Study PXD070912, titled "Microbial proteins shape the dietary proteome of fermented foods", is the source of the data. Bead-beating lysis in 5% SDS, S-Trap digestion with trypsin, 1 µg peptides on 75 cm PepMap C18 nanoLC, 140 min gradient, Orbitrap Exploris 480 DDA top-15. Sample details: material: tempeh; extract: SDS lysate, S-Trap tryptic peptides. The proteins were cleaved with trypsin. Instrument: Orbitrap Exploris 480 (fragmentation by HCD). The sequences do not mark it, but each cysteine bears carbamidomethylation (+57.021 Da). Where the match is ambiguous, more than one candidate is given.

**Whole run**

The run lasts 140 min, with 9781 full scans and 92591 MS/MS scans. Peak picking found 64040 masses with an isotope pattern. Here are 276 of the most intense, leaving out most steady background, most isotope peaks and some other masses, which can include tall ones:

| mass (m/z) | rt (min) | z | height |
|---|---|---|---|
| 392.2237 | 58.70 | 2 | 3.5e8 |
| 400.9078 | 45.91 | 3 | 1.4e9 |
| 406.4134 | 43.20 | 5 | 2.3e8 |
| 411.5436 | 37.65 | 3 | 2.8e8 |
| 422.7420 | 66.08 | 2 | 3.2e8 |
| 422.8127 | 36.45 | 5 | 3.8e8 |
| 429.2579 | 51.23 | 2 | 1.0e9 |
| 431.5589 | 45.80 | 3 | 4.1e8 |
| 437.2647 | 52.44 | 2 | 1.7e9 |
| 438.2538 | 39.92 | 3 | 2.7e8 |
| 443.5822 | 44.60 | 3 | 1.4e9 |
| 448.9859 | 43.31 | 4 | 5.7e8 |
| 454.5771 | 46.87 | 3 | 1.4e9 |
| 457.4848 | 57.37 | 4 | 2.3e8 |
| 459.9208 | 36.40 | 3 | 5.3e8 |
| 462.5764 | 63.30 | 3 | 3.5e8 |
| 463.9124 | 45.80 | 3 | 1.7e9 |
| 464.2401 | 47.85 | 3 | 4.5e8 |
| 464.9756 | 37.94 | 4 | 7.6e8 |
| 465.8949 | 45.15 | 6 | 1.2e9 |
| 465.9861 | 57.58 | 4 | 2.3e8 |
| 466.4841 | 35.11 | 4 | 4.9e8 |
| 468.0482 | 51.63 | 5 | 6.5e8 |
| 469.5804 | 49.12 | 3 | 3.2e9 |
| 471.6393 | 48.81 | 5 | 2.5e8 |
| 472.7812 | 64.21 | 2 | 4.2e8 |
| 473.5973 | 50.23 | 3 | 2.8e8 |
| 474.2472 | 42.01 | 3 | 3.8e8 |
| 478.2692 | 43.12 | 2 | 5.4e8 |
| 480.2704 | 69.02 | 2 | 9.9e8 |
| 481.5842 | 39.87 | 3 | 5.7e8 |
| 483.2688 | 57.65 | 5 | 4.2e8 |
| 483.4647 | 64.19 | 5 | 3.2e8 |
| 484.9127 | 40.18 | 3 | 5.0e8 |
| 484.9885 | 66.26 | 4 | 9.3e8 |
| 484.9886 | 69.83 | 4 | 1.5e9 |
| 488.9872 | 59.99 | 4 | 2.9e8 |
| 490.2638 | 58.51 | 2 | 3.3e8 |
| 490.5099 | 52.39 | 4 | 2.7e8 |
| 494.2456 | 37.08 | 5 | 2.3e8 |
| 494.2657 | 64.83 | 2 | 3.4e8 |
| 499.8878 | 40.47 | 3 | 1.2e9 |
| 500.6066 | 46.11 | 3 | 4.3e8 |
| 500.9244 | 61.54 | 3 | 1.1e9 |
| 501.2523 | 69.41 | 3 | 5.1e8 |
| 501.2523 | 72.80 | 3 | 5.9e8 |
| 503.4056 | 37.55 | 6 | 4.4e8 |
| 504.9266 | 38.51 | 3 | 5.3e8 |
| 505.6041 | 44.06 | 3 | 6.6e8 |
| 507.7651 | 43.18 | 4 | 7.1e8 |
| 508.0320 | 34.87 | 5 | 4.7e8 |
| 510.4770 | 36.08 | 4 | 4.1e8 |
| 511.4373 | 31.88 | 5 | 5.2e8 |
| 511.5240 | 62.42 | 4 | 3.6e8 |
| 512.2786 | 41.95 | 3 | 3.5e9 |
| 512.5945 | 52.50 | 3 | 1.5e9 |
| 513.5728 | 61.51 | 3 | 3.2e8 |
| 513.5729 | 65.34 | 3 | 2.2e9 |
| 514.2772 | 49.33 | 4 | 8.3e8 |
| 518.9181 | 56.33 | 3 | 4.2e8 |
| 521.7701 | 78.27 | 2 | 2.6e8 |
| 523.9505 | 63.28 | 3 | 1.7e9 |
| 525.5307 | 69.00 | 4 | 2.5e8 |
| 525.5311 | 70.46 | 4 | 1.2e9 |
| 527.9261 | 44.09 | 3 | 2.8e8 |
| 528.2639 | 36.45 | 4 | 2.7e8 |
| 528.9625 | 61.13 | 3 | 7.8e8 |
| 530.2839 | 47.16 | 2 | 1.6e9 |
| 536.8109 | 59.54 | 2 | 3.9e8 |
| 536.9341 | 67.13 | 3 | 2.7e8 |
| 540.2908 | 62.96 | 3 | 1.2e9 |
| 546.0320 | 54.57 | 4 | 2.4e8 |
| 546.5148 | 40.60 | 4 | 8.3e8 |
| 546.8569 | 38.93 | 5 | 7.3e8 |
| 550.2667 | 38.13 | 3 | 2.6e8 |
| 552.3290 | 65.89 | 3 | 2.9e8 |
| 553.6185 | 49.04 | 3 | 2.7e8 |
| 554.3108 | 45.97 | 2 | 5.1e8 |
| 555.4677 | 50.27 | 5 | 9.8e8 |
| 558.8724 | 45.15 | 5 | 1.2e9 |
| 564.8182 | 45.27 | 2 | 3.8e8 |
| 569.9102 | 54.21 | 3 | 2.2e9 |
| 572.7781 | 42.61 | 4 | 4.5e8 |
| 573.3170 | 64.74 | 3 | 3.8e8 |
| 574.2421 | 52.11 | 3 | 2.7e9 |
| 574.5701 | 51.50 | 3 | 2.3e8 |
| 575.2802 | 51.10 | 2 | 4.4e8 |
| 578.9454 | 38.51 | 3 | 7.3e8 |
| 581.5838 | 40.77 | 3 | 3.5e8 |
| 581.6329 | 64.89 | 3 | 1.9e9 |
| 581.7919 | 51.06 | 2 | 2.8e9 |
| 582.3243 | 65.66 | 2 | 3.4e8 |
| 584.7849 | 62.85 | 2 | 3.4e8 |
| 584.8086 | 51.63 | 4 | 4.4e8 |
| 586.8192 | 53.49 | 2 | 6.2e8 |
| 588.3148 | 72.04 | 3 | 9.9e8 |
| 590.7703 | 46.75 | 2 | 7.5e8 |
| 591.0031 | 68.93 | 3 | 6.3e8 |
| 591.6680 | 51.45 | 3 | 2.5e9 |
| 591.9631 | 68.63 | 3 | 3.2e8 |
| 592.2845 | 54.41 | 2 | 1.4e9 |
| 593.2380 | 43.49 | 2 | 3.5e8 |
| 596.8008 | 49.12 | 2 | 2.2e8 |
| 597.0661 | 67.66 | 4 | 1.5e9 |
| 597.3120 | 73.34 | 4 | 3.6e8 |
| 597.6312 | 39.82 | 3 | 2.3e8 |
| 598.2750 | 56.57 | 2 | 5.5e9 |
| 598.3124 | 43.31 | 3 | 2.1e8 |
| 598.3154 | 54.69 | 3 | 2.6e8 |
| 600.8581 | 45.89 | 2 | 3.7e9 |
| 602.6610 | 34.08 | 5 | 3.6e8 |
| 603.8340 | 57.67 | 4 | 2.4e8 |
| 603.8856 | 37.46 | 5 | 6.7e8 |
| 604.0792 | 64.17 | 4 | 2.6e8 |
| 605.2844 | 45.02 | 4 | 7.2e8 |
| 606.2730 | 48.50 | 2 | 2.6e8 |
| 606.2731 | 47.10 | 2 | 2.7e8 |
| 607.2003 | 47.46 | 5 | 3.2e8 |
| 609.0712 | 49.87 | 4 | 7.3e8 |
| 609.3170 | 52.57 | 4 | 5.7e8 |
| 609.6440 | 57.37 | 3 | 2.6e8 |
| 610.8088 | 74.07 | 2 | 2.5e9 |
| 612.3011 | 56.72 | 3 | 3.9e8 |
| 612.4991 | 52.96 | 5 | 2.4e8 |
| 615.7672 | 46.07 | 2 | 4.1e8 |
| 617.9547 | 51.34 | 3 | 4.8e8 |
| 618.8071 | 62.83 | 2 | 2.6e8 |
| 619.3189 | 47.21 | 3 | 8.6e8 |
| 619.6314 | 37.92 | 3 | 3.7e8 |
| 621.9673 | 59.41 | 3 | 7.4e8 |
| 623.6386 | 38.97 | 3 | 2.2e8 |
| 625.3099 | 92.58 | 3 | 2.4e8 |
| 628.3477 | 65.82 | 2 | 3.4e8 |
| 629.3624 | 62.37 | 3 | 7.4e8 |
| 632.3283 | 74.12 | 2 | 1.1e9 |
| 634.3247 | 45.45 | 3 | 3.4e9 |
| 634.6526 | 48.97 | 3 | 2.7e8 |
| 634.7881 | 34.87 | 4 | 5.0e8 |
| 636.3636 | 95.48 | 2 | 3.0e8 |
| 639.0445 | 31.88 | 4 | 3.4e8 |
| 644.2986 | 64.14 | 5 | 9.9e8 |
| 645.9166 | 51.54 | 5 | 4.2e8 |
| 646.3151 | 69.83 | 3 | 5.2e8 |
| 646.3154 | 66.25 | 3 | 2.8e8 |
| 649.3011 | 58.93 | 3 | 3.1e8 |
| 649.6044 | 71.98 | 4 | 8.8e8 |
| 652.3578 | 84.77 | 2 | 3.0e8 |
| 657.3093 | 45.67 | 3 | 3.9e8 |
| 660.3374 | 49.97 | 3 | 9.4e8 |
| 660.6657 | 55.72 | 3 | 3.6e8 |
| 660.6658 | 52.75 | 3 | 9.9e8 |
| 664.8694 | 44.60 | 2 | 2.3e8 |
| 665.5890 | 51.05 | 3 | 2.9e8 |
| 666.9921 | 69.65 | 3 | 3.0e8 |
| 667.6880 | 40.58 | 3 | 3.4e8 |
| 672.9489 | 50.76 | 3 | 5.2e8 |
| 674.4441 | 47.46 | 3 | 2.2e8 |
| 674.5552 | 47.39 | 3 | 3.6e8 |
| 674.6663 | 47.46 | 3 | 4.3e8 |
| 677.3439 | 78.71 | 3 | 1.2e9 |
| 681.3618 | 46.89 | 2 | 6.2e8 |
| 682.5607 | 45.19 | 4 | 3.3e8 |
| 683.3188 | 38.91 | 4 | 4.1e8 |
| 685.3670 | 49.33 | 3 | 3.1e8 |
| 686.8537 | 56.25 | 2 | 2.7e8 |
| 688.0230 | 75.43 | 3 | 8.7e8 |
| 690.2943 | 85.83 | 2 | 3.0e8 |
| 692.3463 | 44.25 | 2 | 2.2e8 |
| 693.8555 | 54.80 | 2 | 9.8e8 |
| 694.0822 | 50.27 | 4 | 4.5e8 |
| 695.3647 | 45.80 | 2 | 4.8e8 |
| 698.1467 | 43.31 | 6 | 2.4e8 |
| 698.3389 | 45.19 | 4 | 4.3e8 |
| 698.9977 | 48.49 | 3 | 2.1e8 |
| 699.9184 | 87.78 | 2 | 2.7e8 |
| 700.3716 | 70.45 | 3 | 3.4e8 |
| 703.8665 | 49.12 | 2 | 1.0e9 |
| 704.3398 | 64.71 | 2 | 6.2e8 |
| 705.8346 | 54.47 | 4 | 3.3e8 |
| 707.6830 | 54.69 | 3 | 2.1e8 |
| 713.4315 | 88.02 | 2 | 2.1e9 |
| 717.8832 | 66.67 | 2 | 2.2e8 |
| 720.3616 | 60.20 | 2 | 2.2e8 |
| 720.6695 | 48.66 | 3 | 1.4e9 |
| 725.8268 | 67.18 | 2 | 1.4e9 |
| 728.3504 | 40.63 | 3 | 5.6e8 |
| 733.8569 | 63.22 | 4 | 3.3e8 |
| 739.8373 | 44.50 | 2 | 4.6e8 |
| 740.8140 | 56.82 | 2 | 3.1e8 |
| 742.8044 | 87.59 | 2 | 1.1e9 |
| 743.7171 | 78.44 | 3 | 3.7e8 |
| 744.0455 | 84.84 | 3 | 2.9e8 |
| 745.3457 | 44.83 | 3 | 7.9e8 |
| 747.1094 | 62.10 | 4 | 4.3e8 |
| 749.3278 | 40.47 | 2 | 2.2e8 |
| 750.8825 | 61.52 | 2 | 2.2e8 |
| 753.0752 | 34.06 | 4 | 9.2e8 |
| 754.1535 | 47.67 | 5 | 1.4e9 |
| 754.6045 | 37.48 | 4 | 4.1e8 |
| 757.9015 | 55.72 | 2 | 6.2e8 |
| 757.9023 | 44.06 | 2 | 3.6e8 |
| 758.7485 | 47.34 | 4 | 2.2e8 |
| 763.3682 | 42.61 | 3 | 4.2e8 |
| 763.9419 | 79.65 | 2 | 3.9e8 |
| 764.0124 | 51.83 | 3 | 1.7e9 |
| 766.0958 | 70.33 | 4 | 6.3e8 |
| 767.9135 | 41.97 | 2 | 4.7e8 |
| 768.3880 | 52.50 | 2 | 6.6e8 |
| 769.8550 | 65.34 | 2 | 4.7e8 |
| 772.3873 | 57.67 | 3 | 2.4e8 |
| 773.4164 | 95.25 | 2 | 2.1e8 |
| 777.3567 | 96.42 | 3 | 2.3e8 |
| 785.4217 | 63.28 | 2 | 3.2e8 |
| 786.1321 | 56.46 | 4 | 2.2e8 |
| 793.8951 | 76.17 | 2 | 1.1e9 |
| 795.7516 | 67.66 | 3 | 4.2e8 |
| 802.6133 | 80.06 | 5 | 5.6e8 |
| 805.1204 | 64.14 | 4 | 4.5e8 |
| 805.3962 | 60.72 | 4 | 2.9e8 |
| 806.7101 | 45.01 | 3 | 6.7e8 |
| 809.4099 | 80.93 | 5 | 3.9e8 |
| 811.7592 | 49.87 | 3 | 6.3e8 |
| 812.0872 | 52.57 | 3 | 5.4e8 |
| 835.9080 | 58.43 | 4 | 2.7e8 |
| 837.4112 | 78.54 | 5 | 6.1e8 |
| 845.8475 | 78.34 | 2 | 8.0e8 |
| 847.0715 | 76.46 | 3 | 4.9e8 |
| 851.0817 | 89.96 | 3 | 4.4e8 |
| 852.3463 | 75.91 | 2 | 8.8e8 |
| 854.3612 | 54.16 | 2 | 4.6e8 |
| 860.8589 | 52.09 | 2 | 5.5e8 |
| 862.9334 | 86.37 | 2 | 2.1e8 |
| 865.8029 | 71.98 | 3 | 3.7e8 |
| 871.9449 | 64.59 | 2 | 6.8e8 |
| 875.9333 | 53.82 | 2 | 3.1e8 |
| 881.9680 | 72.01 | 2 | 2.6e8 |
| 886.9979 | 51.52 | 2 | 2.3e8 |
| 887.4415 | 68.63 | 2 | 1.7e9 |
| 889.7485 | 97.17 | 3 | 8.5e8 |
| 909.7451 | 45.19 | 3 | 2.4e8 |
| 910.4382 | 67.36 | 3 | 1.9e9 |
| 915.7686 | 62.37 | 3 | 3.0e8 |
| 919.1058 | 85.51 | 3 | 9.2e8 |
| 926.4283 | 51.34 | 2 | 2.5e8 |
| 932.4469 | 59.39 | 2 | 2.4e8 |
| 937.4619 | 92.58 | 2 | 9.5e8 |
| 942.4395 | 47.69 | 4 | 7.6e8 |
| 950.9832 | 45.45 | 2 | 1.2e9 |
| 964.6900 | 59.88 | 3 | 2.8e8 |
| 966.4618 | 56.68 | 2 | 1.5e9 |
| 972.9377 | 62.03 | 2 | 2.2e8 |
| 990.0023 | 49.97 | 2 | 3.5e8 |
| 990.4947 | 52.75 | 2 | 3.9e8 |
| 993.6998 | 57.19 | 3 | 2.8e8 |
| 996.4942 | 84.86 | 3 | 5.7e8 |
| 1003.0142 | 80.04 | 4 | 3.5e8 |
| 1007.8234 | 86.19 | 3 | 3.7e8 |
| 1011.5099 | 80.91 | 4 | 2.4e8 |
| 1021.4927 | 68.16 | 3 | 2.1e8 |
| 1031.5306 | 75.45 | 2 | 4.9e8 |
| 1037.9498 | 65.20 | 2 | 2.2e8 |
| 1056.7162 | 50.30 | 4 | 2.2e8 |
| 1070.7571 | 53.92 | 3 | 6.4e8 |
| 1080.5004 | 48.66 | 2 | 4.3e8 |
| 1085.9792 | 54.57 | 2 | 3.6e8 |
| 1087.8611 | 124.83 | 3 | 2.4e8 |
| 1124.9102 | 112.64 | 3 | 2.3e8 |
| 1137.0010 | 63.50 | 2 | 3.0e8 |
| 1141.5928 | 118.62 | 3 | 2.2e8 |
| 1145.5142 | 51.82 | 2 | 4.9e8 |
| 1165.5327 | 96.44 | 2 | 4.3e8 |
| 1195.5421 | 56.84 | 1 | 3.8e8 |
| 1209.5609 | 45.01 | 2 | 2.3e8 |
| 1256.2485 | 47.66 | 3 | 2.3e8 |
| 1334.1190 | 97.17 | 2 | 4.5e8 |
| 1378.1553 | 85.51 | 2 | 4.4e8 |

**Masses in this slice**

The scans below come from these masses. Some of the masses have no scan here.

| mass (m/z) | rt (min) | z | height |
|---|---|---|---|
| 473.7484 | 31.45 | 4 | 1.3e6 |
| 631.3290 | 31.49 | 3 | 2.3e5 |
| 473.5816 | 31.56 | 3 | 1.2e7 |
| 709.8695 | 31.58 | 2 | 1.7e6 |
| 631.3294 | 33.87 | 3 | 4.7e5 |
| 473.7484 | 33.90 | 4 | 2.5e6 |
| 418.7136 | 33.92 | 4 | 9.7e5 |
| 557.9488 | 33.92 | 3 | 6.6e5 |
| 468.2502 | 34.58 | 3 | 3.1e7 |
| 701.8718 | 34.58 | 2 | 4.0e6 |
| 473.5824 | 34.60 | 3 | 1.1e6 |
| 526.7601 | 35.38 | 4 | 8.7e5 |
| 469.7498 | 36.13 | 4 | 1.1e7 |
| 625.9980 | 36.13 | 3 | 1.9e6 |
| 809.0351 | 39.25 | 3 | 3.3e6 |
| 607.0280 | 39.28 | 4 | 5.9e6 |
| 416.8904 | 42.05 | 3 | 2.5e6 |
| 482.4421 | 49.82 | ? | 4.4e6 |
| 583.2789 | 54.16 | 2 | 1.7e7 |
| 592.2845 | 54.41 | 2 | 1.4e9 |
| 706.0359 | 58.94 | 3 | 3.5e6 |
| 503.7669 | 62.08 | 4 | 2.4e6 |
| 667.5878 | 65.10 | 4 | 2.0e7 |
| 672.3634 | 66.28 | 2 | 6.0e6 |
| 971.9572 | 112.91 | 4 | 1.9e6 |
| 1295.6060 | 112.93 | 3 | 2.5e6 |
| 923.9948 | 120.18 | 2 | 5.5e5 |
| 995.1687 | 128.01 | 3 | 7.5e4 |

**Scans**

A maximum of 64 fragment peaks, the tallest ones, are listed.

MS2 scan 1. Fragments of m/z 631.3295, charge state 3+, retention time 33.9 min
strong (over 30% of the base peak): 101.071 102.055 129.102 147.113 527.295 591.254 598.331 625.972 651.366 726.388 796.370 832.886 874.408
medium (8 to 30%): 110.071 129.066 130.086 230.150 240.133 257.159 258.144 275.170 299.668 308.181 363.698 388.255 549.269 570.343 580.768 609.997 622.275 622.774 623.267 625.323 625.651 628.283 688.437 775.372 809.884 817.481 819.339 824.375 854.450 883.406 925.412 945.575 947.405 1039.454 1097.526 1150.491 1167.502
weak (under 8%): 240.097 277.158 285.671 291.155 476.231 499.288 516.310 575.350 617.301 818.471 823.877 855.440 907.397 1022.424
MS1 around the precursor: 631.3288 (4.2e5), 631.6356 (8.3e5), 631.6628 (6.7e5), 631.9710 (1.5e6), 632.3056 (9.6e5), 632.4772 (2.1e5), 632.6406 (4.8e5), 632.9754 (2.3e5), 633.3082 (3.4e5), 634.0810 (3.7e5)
Shortlist:
  M[+15.9949]TARDPMQKELATQKK, probability 99%
Annotated peaks:
mz,ion
129.102,y(1)-H2O
147.113,y(1)
651.366,y(11)++
591.254,b(5)
101.071,Q immonium
102.055,E immonium
130.086,y(1)-NH3
609.997,parent-CH4SO+++
817.481,y(7)
625.651,parent-NH3+++
945.575,y(8)
819.339,b(7)
947.405,b(8)
688.437,y(6)
883.406,b(8)-CH4SO
625.323,parent-H2O+++
476.231,b(4)
575.350,y(5)
499.288,internal QKEL

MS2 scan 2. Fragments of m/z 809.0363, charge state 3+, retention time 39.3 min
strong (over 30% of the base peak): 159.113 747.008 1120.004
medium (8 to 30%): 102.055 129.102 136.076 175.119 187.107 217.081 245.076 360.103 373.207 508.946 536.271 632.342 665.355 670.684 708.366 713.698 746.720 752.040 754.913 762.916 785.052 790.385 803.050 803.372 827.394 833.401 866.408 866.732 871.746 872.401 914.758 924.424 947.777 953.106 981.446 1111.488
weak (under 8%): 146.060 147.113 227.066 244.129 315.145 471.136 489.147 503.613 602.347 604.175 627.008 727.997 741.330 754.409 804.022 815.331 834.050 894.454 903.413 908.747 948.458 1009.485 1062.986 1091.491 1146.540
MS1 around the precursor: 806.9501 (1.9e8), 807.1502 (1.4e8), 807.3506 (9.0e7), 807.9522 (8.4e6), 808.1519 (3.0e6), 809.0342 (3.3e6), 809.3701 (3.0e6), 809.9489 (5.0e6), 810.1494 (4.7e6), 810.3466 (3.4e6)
Shortlist:
  SVGGYNDDTNKQHDTTGVYPEK, probability 99%
Annotated peaks:
mz,ion
159.113,a(2)
1120.004,y(20)++
373.207,y(3)
187.107,b(2)
102.055,E immonium
981.446,y(17)++
136.076,Y immonium
1111.488,y(20)-NH3++
536.271,y(4)
129.102,y(1)-H2O
924.424,y(16)++
1091.491,y(19)++
147.113,y(1)
1062.986,y(18)++
894.454,y(8)
1009.485,y(9)
244.129,b(3)
1146.540,y(10)
727.997,y(19)+++

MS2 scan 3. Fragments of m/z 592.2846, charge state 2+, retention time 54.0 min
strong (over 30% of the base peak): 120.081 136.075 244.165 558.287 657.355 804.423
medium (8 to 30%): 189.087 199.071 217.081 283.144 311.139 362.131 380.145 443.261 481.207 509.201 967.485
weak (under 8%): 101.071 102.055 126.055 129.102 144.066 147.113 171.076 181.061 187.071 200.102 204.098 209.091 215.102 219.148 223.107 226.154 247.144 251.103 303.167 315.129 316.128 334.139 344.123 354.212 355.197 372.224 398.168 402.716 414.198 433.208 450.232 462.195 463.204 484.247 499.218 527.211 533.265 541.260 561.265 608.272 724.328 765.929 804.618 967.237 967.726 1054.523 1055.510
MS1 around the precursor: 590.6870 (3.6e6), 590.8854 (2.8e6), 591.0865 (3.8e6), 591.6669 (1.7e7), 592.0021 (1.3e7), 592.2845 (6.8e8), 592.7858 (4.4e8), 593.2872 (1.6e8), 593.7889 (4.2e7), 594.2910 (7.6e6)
Shortlist:
  ESYFVDAQPK, probability 99%
Annotated peaks:
mz,ion
136.075,Y immonium
120.081,F immonium
657.355,y(6)
558.287,y(5)
804.423,y(7)
244.165,y(2)
443.261,y(4)
362.131,b(3)-H2O
967.485,y(8)
283.144,internal YF-CO
199.071,b(2)-H2O
217.081,b(2)
509.201,b(4)-H2O
189.087,a(2)
380.145,b(3)
311.139,internal YF
219.148,internal FV-CO
102.055,a(1)
355.197,y(3)-NH3
223.107,internal SY-CO
226.154,y(2)-H2O
129.102,y(1)-H2O
315.129,internal DAQ
414.198,internal VDAQ
247.144,internal FV
354.212,y(3)-H2O
372.224,y(3)
402.716,y(7)++
147.113,y(1)
433.208,internal FVDA
101.071,Q immonium
251.103,internal SY
1054.523,y(9)
541.260,y(5)-NH3
499.218,a(4)
608.272,b(5)-H2O
187.071,internal DA
398.168,internal SYF
200.102,internal AQ
484.247,y(8)++
527.211,b(4)
215.102,internal VD

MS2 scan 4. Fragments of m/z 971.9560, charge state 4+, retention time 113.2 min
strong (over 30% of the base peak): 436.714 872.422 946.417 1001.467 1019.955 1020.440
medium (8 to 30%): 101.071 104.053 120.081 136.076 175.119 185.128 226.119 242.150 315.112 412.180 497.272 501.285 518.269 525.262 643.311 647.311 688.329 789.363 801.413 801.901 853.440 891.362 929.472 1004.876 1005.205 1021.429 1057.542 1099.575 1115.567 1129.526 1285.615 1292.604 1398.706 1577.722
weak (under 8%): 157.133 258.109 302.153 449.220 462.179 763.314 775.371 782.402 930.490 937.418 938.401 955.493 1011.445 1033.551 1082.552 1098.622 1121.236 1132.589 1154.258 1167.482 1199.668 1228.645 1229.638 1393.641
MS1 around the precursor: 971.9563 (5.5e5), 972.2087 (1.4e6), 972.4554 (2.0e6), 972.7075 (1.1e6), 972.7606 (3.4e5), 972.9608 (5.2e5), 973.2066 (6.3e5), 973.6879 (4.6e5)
Shortlist:
  GPQEIYIQQGNGIFGMIFPGCPSTYQEPQESQQR, probability 99%
Annotated peaks:
mz,ion
872.422,y(7)
946.417,y(16)++
436.714,y(7)++
1019.955,y(17)++
1001.467,y(8)
120.081,F immonium
801.413,b(7)
525.262,b(5)
1577.722,y(13)
136.076,Y immonium
688.329,b(6)
315.112,internal PGC
1129.526,y(9)
518.269,y(4)
789.363,y(13)++
101.071,Q immonium
647.311,y(5)
929.472,b(8)
1285.615,b(12)
412.180,b(4)
1398.706,b(13)
226.119,internal PQ
104.053,M immonium
175.119,y(1)
242.150,internal IQ
1057.542,b(9)
497.272,a(5)
937.418,y(16)-H2O++
258.109,internal QE
1011.445,y(17)-NH3++
775.371,y(6)
1393.641,y(11)
462.179,internal FPGC
302.153,internal GMI
449.220,internal IFGM

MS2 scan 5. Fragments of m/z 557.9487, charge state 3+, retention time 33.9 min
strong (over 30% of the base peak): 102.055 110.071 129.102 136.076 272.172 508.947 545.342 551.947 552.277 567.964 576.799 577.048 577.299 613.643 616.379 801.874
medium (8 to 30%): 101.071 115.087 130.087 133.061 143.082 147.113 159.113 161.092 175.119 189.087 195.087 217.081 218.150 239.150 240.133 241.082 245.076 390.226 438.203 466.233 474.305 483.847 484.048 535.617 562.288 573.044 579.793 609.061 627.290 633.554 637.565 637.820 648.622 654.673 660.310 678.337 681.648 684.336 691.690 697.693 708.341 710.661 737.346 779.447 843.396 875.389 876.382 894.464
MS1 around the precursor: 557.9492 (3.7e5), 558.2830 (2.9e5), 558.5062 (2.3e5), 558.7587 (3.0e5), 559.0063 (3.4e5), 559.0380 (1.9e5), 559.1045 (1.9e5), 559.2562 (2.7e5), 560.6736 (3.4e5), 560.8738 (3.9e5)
Shortlist:
  QKAGEYTDYAAQKAK, probability 99%
Annotated peaks:
mz,ion
136.076,Y immonium
129.102,y(1)-H2O
552.277,parent-NH3+++
102.055,E immonium
616.379,y(6)
545.342,y(5)
551.947,parent-H2O+++
147.113,y(1)
218.150,y(2)
101.071,a(1)
875.389,b(8)-H2O
876.382,b(8)-NH3
708.341,y(13)++
894.464,y(8)
438.203,b(8)-H2O++
779.447,y(7)
240.133,b(2)-NH3
390.226,y(7)++
130.087,y(1)-NH3
474.305,y(4)
239.150,b(2)-H2O
579.793,y(10)++

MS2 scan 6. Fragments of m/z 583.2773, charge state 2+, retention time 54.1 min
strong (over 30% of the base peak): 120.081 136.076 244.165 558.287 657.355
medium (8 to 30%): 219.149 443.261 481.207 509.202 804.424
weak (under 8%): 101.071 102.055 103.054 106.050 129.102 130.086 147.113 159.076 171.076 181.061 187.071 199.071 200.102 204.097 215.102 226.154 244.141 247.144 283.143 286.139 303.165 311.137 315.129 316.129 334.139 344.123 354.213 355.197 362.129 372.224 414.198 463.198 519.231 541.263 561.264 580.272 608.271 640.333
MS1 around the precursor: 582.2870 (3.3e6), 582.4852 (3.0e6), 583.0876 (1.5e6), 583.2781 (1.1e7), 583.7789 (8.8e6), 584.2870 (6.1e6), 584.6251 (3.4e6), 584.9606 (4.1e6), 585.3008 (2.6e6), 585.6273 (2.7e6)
Relative to scan 3, the neutral mass is about 18.01 Da lighter. Recurring here: scan 3's y(1), y(2), y(3), y(4), y(5), y(6) and y(7). Shifted by that mass: that scan's b(2) to 199.071, b(4) to 509.202.
Shortlist:
  ES[-18.0106]YFVDAQPK, probability 55%
  E[-18.0106]SYFVDAQPK, probability 35%
Annotated peaks under the best match:
mz,ion
120.081,F immonium
136.076,Y immonium
558.287,y(5)
244.165,y(2)
657.355,y(6)
804.424,y(7)
443.261,y(4)
509.202,b(4)
481.207,a(4)
219.149,internal FV-CO
283.143,internal YF-CO
344.123,b(3)-H2O
129.102,y(1)-H2O
226.154,y(2)-H2O
101.071,Q immonium
355.197,y(3)-NH3
147.113,y(1)
334.139,a(3)
247.144,internal FV
354.213,y(3)-H2O
372.224,y(3)
311.137,internal YF
541.263,y(5)-NH3
315.129,internal DAQ
102.055,a(1)
414.198,internal VDAQ
199.071,b(2)
187.071,internal DA
200.102,internal AQ
608.271,b(5)
215.102,internal VD
640.333,y(6)-NH3
159.076,internal DA-CO
286.139,internal VDA
171.076,a(2)
580.272,a(5)
181.061,b(2)-H2O
130.086,y(1)-NH3

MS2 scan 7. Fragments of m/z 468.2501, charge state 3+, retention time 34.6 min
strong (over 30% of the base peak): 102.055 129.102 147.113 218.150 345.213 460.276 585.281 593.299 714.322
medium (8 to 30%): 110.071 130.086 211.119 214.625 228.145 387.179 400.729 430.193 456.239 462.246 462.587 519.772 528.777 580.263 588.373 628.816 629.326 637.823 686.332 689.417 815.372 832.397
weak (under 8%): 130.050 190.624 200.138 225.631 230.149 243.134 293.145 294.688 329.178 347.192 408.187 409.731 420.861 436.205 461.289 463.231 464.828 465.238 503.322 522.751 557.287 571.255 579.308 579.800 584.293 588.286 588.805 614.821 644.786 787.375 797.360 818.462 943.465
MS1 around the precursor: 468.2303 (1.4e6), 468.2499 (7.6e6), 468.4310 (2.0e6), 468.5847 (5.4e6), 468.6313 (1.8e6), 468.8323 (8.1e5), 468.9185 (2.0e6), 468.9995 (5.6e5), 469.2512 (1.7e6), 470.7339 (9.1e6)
Shortlist:
  ARPMEETKLEAK, probability 99%
Annotated peaks:
mz,ion
129.102,y(1)-H2O
218.150,y(2)
714.322,b(6)
102.055,E immonium
460.276,y(4)
585.281,b(5)
147.113,y(1)
345.213,y(6)++
593.299,b(10)++
130.086,y(1)-NH3
815.372,b(7)
462.246,parent-H2O+++
456.239,b(4)
211.119,b(2)-NH3
228.145,b(2)
519.772,b(9)-H2O++
689.417,y(6)
528.777,b(9)++
588.373,y(5)
628.816,b(11)++
686.332,a(6)
400.729,y(7)-H2O++
943.465,b(8)
797.360,b(7)-H2O
230.149,internal TK
818.462,y(7)
557.287,a(5)
584.293,b(10)-H2O++
329.178,y(3)-H2O
294.688,y(5)++
200.138,y(2)-H2O
243.134,internal LE
347.192,y(3)
293.145,b(5)++
408.187,b(7)++
463.231,b(8)-H2O++
409.731,y(7)++
787.375,a(7)

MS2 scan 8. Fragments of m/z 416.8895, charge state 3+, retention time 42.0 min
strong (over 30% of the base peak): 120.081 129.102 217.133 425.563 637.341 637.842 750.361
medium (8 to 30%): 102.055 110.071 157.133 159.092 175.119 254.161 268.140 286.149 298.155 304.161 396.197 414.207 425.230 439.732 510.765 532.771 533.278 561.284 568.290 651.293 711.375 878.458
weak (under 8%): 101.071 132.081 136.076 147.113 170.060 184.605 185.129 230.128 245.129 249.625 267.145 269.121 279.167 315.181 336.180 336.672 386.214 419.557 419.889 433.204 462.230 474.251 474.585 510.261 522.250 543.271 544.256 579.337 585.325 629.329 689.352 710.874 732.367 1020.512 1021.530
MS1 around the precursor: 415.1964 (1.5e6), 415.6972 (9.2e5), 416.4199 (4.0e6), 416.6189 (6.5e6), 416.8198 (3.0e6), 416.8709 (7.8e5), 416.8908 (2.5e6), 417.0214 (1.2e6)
Shortlist:
  LAWKVEGSSGSK, probability 99%
Annotated peaks:
mz,ion
129.102,y(1)-H2O
750.361,y(8)
157.133,a(2)
439.732,y(9)++
651.293,y(7)
568.290,y(11)++
533.278,y(10)++ isotope
878.458,y(9)
532.771,y(10)++
159.092,W immonium
102.055,E immonium
185.129,b(2)
522.250,y(6)
147.113,y(1)
543.271,b(11)-NH3++

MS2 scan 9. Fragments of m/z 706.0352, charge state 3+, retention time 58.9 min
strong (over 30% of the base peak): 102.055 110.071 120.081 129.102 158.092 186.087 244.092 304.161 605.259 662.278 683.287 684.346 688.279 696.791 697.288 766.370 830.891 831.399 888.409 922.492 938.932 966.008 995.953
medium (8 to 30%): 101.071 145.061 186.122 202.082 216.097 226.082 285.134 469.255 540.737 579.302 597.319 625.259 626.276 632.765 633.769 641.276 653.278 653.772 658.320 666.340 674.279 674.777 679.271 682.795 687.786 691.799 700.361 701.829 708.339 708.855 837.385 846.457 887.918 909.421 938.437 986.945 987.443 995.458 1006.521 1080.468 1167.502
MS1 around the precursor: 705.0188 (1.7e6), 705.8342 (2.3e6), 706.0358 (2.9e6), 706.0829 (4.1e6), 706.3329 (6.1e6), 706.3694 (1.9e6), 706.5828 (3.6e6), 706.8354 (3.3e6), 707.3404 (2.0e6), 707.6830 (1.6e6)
Shortlist:
  NASGGSLDRDIALAEIEKEK, probability 60%
Annotated peaks:
mz,ion
966.008,y(18)++
158.092,a(2)
922.492,y(17)++
102.055,E immonium
186.087,b(2)
129.102,y(1)-H2O
700.361,parent-NH3+++
846.457,y(7)

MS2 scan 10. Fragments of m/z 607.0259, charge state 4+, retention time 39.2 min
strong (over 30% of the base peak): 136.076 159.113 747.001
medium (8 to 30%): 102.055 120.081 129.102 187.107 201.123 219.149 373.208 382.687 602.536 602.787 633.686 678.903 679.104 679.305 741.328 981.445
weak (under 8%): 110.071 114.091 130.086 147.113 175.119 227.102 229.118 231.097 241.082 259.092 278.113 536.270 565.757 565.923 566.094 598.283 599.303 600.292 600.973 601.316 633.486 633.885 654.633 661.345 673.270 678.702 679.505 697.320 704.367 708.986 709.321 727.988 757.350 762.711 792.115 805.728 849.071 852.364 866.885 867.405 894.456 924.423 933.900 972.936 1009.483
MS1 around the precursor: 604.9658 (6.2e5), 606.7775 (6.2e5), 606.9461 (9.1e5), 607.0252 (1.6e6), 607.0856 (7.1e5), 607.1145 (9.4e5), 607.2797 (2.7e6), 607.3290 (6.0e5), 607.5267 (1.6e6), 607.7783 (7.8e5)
Same neutral mass as scan 2, at another charge and at about the same time. The peaks in common include that scan's y(1), y(3), y(4), y(8), y(9), y(16)++, y(17)++ and y(19)+++.
Shortlist:
  SVGGYNDDTNKQHDTTGVYPEK, probability 90%
Annotated peaks:
mz,ion
159.113,a(2)
136.076,Y immonium
747.001,y(20)+++
187.107,b(2)
373.208,y(3)
129.102,y(1)-H2O
102.055,E immonium
981.445,y(17)++
110.071,H immonium
924.423,y(16)++
147.113,y(1)
709.321,y(18)+++ isotope
972.936,y(17)-NH3++
278.113,internal YN
536.270,y(4)
894.456,y(8)
1009.483,y(9)
227.102,internal PE
708.986,y(18)+++
654.633,y(17)+++
727.988,y(19)+++
130.086,y(1)-NH3

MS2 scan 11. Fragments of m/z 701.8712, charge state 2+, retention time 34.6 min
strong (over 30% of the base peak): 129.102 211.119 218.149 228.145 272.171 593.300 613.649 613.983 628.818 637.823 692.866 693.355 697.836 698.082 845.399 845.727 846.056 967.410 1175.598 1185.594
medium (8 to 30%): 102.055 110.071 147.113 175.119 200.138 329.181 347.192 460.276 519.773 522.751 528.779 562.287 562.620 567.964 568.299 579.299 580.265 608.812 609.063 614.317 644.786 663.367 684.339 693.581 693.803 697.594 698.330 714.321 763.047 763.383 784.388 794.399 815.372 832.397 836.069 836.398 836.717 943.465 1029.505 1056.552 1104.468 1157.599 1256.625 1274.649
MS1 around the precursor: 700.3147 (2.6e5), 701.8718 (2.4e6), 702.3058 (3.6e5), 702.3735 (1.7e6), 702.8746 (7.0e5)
The same neutral mass as scan 7, in a different charge state and at about the same time. Recurring here: that scan's b(8), b(9)++, b(10)++, b(11)++, y(1), y(2), y(3) and y(4).
Shortlist:
  ARPMEETKLEAK, probability 99%
Annotated peaks:
mz,ion
692.866,parent-H2O++
218.149,y(2)
1185.594,b(10)
693.355,parent-NH3++
129.102,y(1)-H2O
628.818,b(11)++
1175.598,y(10)
211.119,b(2)-NH3
593.300,b(10)++
228.145,b(2)
943.465,b(8)
1056.552,b(9)
815.372,b(7)
147.113,y(1)
347.192,y(3)
519.773,b(9)-H2O++
329.181,y(3)-H2O
1256.625,b(11)
460.276,y(4)
714.321,b(6)
528.779,b(9)++
102.055,E immonium
579.299,y(10)-H2O++
200.138,y(2)-H2O
1157.599,a(10)

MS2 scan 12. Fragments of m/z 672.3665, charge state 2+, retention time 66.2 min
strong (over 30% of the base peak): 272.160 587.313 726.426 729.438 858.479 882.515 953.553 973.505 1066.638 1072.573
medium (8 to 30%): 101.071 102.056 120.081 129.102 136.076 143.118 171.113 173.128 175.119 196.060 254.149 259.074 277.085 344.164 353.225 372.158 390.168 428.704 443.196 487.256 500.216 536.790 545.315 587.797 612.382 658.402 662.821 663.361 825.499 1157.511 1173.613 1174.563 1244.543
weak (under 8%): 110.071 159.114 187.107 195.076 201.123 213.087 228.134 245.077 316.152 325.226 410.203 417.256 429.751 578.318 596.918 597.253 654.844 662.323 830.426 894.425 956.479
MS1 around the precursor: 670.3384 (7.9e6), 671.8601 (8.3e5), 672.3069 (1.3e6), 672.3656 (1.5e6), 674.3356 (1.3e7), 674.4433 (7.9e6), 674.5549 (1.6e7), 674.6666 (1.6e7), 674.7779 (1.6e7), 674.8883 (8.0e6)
Shortlist:
  GLTVDEAIQNKR, probability 99%
Annotated peaks:
mz,ion
973.505,y(8)
587.313,y(10)++
1072.573,y(9)
858.479,y(7)
272.160,b(3)
729.438,y(6)
143.118,a(2)
1173.613,y(10)
536.790,y(9)++
175.119,y(1)
545.315,y(4)
254.149,b(3)-H2O
663.361,parent-H2O++
658.402,y(5)
171.113,b(2)
173.128,internal TV-CO
487.256,y(8)++
101.071,Q immonium
102.056,E immonium
201.123,internal TV
316.152,internal TVD
417.256,y(3)
956.479,y(8)-NH3
245.077,internal DE

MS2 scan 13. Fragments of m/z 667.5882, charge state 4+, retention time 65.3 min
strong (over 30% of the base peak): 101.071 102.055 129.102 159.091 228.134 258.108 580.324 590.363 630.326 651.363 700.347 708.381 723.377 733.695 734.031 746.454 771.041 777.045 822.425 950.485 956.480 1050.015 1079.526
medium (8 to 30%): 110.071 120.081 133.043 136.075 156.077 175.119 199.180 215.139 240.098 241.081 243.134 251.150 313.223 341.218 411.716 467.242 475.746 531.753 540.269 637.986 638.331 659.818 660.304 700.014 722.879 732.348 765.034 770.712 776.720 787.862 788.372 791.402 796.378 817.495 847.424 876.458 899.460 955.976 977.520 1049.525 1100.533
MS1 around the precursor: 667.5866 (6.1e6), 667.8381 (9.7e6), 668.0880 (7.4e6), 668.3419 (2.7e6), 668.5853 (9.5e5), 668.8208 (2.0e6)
Shortlist:
  GGLIETWNSQHPELQCAGVTVSKR, probability 90%
Annotated peaks:
mz,ion
228.134,b(3)
102.055,E immonium
746.454,y(7)
590.363,y(5)
101.071,Q immonium
159.091,W immonium
723.377,y(13)++ isotope
313.223,a(4)
817.495,y(8)
977.520,y(9)
110.071,H immonium
722.879,y(13)++
175.119,y(1)
955.976,y(17)++
791.402,y(14)++
133.043,C(cam) immonium
341.218,b(4)

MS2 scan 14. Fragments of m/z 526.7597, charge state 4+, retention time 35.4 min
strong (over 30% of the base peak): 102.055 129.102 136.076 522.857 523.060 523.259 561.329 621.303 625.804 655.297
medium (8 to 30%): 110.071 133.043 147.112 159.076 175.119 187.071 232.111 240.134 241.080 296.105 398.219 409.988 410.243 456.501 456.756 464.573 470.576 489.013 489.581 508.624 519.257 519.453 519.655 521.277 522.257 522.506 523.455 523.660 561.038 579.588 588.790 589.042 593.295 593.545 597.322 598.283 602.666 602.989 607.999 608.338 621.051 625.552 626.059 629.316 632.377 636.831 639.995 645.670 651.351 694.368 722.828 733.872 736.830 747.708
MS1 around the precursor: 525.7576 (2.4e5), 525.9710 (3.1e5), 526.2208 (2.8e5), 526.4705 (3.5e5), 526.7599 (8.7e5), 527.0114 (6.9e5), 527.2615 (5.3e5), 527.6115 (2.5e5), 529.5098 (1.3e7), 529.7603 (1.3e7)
Shortlist:
  DATKEKAGEYTDYASQKAK, probability 90%
Annotated peaks:
mz,ion
129.102,y(1)-H2O
136.076,Y immonium
655.297,b(12)++
102.055,E immonium
561.329,y(5)
159.076,a(2)
632.377,y(6)
588.790,b(11)-H2O++
522.506,parent-NH3++++
522.257,parent-H2O++++
187.071,b(2)
147.112,y(1)
639.995,y(17)+++
736.830,b(13)++
398.219,y(7)++

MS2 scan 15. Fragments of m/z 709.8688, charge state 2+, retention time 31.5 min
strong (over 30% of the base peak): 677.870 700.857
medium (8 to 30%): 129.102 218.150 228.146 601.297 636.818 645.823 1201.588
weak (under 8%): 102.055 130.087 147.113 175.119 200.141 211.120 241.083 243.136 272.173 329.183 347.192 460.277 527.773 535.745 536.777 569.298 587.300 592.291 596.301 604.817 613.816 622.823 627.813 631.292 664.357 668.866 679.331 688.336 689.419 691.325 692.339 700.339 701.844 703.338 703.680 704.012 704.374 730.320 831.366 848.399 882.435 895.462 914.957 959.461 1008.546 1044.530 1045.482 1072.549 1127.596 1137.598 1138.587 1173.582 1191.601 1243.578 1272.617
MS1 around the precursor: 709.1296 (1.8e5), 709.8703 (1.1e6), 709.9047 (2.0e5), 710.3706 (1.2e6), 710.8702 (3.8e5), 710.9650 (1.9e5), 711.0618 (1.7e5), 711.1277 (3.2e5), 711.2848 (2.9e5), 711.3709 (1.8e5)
Relative to scan 7, this peptide measures about 15.99 Da heavier. The peaks in common include that scan's b(2), y(1), y(2), y(3), y(4) and y(6). Shifted by that mass, divided by the ion's charge: that scan's b(6) to 730.320, b(7) to 831.366, b(8) to 959.461, b(9)++ to 536.777, b(10)++ to 601.297.
Shortlist:
  ARPM[+15.9949]EETKLEAK, probability 99%
Annotated peaks:
mz,ion
677.870,parent-CH4SO++
700.857,parent-H2O++
218.150,y(2)
1201.588,b(10)
636.818,b(11)++
601.297,b(10)++
129.102,y(1)-H2O
228.146,b(2)
1072.549,b(9)
347.192,y(3)
147.113,y(1)
831.366,b(7)
959.461,b(8)
211.120,b(2)-NH3
1191.601,y(10)
460.277,y(4)
536.777,b(9)++
329.183,y(3)-H2O
102.055,E immonium
527.773,b(9)-H2O++
730.320,b(6)
1127.596,y(10)-CH4SO
596.301,y(10)++
1008.546,b(9)-CH4SO
587.300,y(10)-H2O++
895.462,b(8)-CH4SO
200.141,y(2)-H2O
627.813,b(11)-H2O++
1173.582,y(10)-H2O
243.136,internal LE
592.291,b(10)-H2O++
689.419,y(6)
130.087,y(1)-NH3
1272.617,b(11)

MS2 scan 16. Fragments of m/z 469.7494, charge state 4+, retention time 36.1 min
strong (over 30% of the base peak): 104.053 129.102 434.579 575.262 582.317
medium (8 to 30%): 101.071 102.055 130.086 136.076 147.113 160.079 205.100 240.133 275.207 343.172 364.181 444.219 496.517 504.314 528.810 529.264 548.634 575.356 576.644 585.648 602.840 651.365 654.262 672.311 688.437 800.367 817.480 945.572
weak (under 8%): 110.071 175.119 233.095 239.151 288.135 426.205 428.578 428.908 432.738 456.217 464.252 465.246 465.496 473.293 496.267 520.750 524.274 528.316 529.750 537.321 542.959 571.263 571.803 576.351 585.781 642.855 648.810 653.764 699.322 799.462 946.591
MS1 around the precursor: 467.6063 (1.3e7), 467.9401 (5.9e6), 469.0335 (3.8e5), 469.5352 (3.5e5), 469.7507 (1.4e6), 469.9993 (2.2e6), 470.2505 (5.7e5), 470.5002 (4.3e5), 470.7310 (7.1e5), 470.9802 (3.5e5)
Relative to scan 1, this peptide measures about 16.00 Da lighter. Shared peaks include scan 1's y(1), y(5), y(6), y(7), y(8) and y(11)++. Shifted by that mass: scan 1's b(5) to 575.262.
Shortlist:
  MTARDPMQKELATQKK, probability 99%
Annotated peaks:
mz,ion
104.053,M immonium
129.102,y(1)-H2O
582.317,y(15)+++
434.579,y(11)+++
575.262,b(5)
548.634,y(14)+++
444.219,internal TARD
651.365,y(11)++
817.480,y(7)
147.113,y(1)
688.437,y(6)
504.314,y(4)
575.356,y(5)
672.311,b(6)
101.071,Q immonium
205.100,a(2)
528.810,y(9)-NH3++
102.055,E immonium
130.086,y(1)-NH3
945.572,y(8)
602.840,y(10)++
275.207,y(2)
343.172,internal ARD
473.293,y(8)++
537.321,y(9)++
465.246,parent-H2O++++
233.095,b(2)
465.496,parent-NH3++++
799.462,y(7)-H2O
528.316,y(9)-H2O++
642.855,y(11)-NH3++
288.135,b(5)++

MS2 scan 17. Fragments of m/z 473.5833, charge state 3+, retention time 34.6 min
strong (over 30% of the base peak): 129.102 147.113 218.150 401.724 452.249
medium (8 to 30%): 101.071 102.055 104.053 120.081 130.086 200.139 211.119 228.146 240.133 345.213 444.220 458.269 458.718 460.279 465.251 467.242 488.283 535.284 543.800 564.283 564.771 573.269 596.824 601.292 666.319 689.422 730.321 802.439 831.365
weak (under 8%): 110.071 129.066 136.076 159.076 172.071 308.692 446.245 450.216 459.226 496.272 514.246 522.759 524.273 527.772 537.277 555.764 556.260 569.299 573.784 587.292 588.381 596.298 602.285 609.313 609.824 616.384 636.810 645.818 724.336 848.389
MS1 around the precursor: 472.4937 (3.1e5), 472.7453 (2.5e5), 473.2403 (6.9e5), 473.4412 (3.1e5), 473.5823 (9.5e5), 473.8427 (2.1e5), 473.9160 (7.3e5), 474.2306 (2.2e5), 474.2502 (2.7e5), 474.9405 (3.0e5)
Same neutral mass as scan 15, in a different charge state, but 3 min later. The peaks in common include scan 15's b(7), b(10)++, b(11)++, y(1), y(2), y(4), y(6) and y(10)++.
Shortlist:
  ARPM[+15.9949]EETKLEAK, probability 99%
Annotated peaks:
mz,ion
129.102,y(1)-H2O
452.249,parent-CH4SO+++
218.150,y(2)
147.113,y(1)
601.292,b(10)++
104.053,M immonium
102.055,E immonium
130.086,y(1)-NH3
465.251,y(8)-H2O++
345.213,y(6)++
730.321,b(6)
460.279,y(4)
689.422,y(6)
211.119,b(2)-NH3
831.365,b(7)
228.146,b(2)
200.139,y(2)-H2O
666.319,b(6)-CH4SO
596.298,y(10)++
527.772,b(9)-H2O++
537.277,b(5)-CH4SO
588.381,y(5)
636.810,b(11)++
587.292,y(10)-H2O++

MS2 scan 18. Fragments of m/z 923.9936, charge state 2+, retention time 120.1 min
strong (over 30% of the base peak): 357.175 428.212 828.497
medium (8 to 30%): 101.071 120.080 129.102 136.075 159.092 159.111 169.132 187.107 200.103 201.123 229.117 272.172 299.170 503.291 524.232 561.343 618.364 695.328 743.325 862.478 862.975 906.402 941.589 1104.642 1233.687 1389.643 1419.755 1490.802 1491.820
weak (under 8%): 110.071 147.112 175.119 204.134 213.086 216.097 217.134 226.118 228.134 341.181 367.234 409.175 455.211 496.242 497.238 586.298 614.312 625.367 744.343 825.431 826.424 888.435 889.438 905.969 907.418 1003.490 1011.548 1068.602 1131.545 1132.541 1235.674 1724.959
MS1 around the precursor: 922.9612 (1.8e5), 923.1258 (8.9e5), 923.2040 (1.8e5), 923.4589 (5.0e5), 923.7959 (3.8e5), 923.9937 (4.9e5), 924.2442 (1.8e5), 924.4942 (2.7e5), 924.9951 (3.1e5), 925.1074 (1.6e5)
Shortlist:
  DIQAWEYIPLGPFLGK, probability 99%
Annotated peaks:
mz,ion
828.497,y(8)
357.175,b(3)
428.212,b(4)
201.123,a(2)
1233.687,y(11)
136.075,Y immonium
129.102,y(1)-H2O
101.071,Q immonium
1104.642,y(10)
120.080,F immonium
618.364,y(6)
1419.755,y(12)
941.589,y(9)
229.117,b(2)
906.402,b(7)
743.325,b(6)
159.092,W immonium
200.103,internal QA
1490.802,y(13)
561.343,y(5)
187.107,y(2)-NH3
204.134,y(2)
625.367,internal PLGPFL
147.112,y(1)

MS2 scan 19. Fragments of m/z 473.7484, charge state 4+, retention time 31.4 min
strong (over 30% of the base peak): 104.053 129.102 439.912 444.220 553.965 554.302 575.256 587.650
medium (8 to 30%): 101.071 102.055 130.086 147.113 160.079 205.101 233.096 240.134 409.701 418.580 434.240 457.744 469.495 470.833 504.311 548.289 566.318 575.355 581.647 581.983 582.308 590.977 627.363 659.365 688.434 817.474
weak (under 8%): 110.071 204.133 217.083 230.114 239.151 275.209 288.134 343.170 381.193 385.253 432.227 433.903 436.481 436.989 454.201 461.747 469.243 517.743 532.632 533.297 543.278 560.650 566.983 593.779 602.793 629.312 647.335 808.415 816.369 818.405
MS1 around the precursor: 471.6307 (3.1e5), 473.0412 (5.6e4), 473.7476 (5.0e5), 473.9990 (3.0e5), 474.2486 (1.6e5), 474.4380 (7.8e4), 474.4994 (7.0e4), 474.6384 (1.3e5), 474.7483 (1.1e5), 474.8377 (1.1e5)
Same neutral mass as scan 1, at another charge, but 2 min earlier. A modification may sit on another residue here, which would move the fragments between the two sites. Recurring here: scan 1's y(1), y(5), y(6) and y(7).
Shortlist:
  MTARDPM[+15.9949]QKELATQKK, probability 99%
Annotated peaks:
mz,ion
104.053,M immonium
129.102,y(1)-H2O
587.650,y(15)+++
554.302,y(14)+++ isotope
439.912,y(11)+++
553.965,y(14)+++
444.220,internal TARD
575.256,b(5)
659.365,y(11)++
205.101,a(2)
102.055,E immonium
147.113,y(1)
130.086,y(1)-NH3
504.311,y(4)
575.355,y(5)
627.363,y(11)-CH4SO++
817.474,y(7)
688.434,y(6)
101.071,Q immonium
233.096,b(2)
469.495,parent-NH3++++
275.209,y(2)
593.779,b(10)-H2O++
469.243,parent-H2O++++
230.114,internal TQ
343.170,internal ARD
288.134,b(5)++
385.253,y(3)-H2O

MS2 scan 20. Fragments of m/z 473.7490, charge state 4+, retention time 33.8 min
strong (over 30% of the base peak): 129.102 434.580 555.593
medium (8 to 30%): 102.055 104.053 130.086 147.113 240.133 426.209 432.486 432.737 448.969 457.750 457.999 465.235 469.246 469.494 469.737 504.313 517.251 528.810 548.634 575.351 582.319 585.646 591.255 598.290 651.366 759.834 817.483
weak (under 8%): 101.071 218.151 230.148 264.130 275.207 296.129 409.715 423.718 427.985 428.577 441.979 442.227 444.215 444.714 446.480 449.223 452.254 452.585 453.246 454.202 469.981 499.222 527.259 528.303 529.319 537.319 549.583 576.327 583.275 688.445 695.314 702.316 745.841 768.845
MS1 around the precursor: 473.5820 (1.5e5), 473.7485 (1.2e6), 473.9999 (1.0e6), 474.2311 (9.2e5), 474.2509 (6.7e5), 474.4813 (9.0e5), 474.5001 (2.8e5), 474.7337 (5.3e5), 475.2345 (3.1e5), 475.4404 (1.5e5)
Same neutral mass as scan 1, in a different charge state and at about the same time. The peaks in common include scan 1's b(5), y(1), y(5), y(7) and y(11)++.
Shortlist:
  M[+15.9949]TARDPMQKELATQKK, probability 98%
Annotated peaks:
mz,ion
129.102,y(1)-H2O
434.580,y(11)+++
147.113,y(1)
548.634,y(14)+++
130.086,y(1)-NH3
457.750,parent-CH4SO++++
591.255,b(5)
469.494,parent-NH3++++
651.366,y(11)++
575.351,y(5)
102.055,E immonium
504.313,y(4)
457.999,parent-CH4SO++++ isotope
528.810,y(9)-NH3++
104.053,M immonium
582.319,y(15)+++
469.246,parent-H2O++++
817.483,y(7)
537.319,y(9)++
101.071,Q immonium
527.259,b(5)-CH4SO
230.148,y(6)+++
296.129,b(5)++
275.207,y(2)

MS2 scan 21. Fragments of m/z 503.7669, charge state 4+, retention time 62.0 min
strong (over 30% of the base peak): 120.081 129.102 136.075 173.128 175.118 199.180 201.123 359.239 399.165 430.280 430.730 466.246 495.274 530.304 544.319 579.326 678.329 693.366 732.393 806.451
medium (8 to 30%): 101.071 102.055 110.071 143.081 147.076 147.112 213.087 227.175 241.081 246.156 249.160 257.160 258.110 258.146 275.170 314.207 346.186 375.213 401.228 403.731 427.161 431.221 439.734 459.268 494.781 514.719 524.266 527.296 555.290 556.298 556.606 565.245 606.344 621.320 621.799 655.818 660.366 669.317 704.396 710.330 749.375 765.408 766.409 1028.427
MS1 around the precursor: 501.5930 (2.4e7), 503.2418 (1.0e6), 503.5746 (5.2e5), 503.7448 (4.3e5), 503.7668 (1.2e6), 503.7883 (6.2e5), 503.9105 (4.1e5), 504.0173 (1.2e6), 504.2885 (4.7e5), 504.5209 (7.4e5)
Shortlist:
  LLTPHYRNNMN[+0.9840]INALAR, probability 60%
  LLTPHYRN[+0.9840]NMNINALAR, probability 15%
  LLTPHYRNN[+0.9840]MNINALAR, probability 15%
Annotated peaks under the best match:
mz,ion
544.319,y(5)
430.280,y(4)
678.329,b(11)++
199.180,a(2)
175.118,y(1)
359.239,y(3)
136.075,Y immonium
246.156,y(2)
227.175,b(2)
669.317,b(11)-H2O++
110.071,H immonium
555.290,b(9)++
527.296,y(5)-NH3

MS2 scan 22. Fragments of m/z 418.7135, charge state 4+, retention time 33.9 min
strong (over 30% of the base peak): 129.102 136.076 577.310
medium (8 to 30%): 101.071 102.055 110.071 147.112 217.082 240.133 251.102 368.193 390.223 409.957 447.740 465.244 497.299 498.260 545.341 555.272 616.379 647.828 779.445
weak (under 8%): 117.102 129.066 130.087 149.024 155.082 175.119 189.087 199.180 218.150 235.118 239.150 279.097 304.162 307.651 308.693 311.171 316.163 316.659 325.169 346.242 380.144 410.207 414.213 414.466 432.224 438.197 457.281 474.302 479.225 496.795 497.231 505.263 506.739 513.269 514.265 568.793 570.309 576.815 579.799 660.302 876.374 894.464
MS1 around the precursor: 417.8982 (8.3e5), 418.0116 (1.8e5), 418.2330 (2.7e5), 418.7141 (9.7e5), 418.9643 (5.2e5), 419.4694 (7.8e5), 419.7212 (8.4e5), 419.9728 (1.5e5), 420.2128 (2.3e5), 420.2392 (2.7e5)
Same neutral mass as scan 5, at another charge and at about the same time. The peaks in common include scan 5's y(2), y(4), y(5), y(6), y(7), y(7)++, y(8) and y(10)++.
Shortlist:
  QKAGEYTDYAAQKAK, probability 99%
Annotated peaks:
mz,ion
136.076,Y immonium
129.102,y(1)-H2O
616.379,y(6)
545.341,y(5)
498.260,y(9)++
447.740,y(8)++
251.102,internal DY-CO
390.223,y(7)++
240.133,b(2)-NH3
102.055,E immonium
101.071,a(1)
147.112,y(1)
217.082,internal TD
779.445,y(7)
368.193,b(4)-NH3
239.150,b(2)-H2O
414.466,parent-H2O++++ isotope
130.087,y(1)-NH3
308.693,y(6)++
474.302,y(4)
497.231,b(5)-NH3
218.150,y(2)
129.066,internal AG
279.097,internal DY
660.302,b(6)-NH3
346.242,y(3)
894.464,y(8)
414.213,parent-H2O++++
438.197,b(8)-H2O++
189.087,internal TD-CO
311.171,b(3)-NH3
579.799,y(10)++
457.281,y(4)-NH3
514.265,b(5)
380.144,internal YTD
876.374,b(8)-NH3

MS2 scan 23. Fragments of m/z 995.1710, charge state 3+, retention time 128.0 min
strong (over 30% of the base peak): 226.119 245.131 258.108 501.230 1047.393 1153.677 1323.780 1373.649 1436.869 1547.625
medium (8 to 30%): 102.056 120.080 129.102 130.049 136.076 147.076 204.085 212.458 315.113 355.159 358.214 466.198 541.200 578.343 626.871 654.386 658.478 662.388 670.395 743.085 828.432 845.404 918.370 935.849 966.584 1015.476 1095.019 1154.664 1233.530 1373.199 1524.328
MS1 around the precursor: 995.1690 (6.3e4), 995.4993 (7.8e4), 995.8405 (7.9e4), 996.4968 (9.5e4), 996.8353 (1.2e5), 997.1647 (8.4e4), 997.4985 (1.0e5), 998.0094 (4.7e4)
Shortlist:
  MIIIAQGKGALGVAIPGCPETFEEPQEQ, probability 90%
Annotated peaks:
mz,ion
501.230,y(4)
1547.625,y(13)
1436.869,b(15)
226.119,internal PQ
1323.780,b(14)
245.131,b(2)
1153.677,b(12)
258.108,y(2)-H2O
1233.530,y(10)
626.871,b(13)++
358.214,b(3)
315.113,internal PGC
662.388,b(14)++
120.080,F immonium
670.395,b(6)
355.159,internal EPQ
102.056,E immonium
147.076,y(1)
130.049,y(1)-NH3

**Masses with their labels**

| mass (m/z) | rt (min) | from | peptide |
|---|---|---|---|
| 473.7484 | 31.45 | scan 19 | MTARDPM[+15.9949]QKELATQKK |
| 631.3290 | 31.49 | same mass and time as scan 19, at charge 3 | MTARDPM[+15.9949]QKELATQKK |
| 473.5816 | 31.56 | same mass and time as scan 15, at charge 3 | ARPM[+15.9949]EETKLEAK |
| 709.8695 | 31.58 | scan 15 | ARPM[+15.9949]EETKLEAK |
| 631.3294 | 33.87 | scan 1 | M[+15.9949]TARDPMQKELATQKK |
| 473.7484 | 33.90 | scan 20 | M[+15.9949]TARDPMQKELATQKK |
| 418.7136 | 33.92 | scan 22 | QKAGEYTDYAAQKAK |
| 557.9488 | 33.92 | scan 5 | QKAGEYTDYAAQKAK |
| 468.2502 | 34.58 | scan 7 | ARPMEETKLEAK |
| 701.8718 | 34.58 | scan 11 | ARPMEETKLEAK |
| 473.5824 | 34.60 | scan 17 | ARPM[+15.9949]EETKLEAK |
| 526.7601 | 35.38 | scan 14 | DATKEKAGEYTDYASQKAK |
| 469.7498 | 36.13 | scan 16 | MTARDPMQKELATQKK |
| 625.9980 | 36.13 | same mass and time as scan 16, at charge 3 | MTARDPMQKELATQKK |
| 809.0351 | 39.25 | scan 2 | SVGGYNDDTNKQHDTTGVYPEK |
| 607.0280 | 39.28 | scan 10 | SVGGYNDDTNKQHDTTGVYPEK |
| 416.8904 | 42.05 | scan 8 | LAWKVEGSSGSK |
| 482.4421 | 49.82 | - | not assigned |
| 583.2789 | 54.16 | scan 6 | ES[-18.0106]YFVDAQPK (site uncertain) |
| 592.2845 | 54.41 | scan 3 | ESYFVDAQPK |
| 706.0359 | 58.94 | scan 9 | NASGGSLDRDIALAEIEKEK (uncertain) |
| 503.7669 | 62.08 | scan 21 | LLTPHYRNNMN[+0.9840]INALAR (site uncertain) |
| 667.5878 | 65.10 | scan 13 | GGLIETWNSQHPELQCAGVTVSKR |
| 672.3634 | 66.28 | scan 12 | GLTVDEAIQNKR |
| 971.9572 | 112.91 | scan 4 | GPQEIYIQQGNGIFGMIFPGCPSTYQEPQESQQR |
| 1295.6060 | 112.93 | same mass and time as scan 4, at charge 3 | GPQEIYIQQGNGIFGMIFPGCPSTYQEPQESQQR |
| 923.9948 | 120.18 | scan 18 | DIQAWEYIPLGPFLGK |
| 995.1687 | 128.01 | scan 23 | MIIIAQGKGALGVAIPGCPETFEEPQEQ |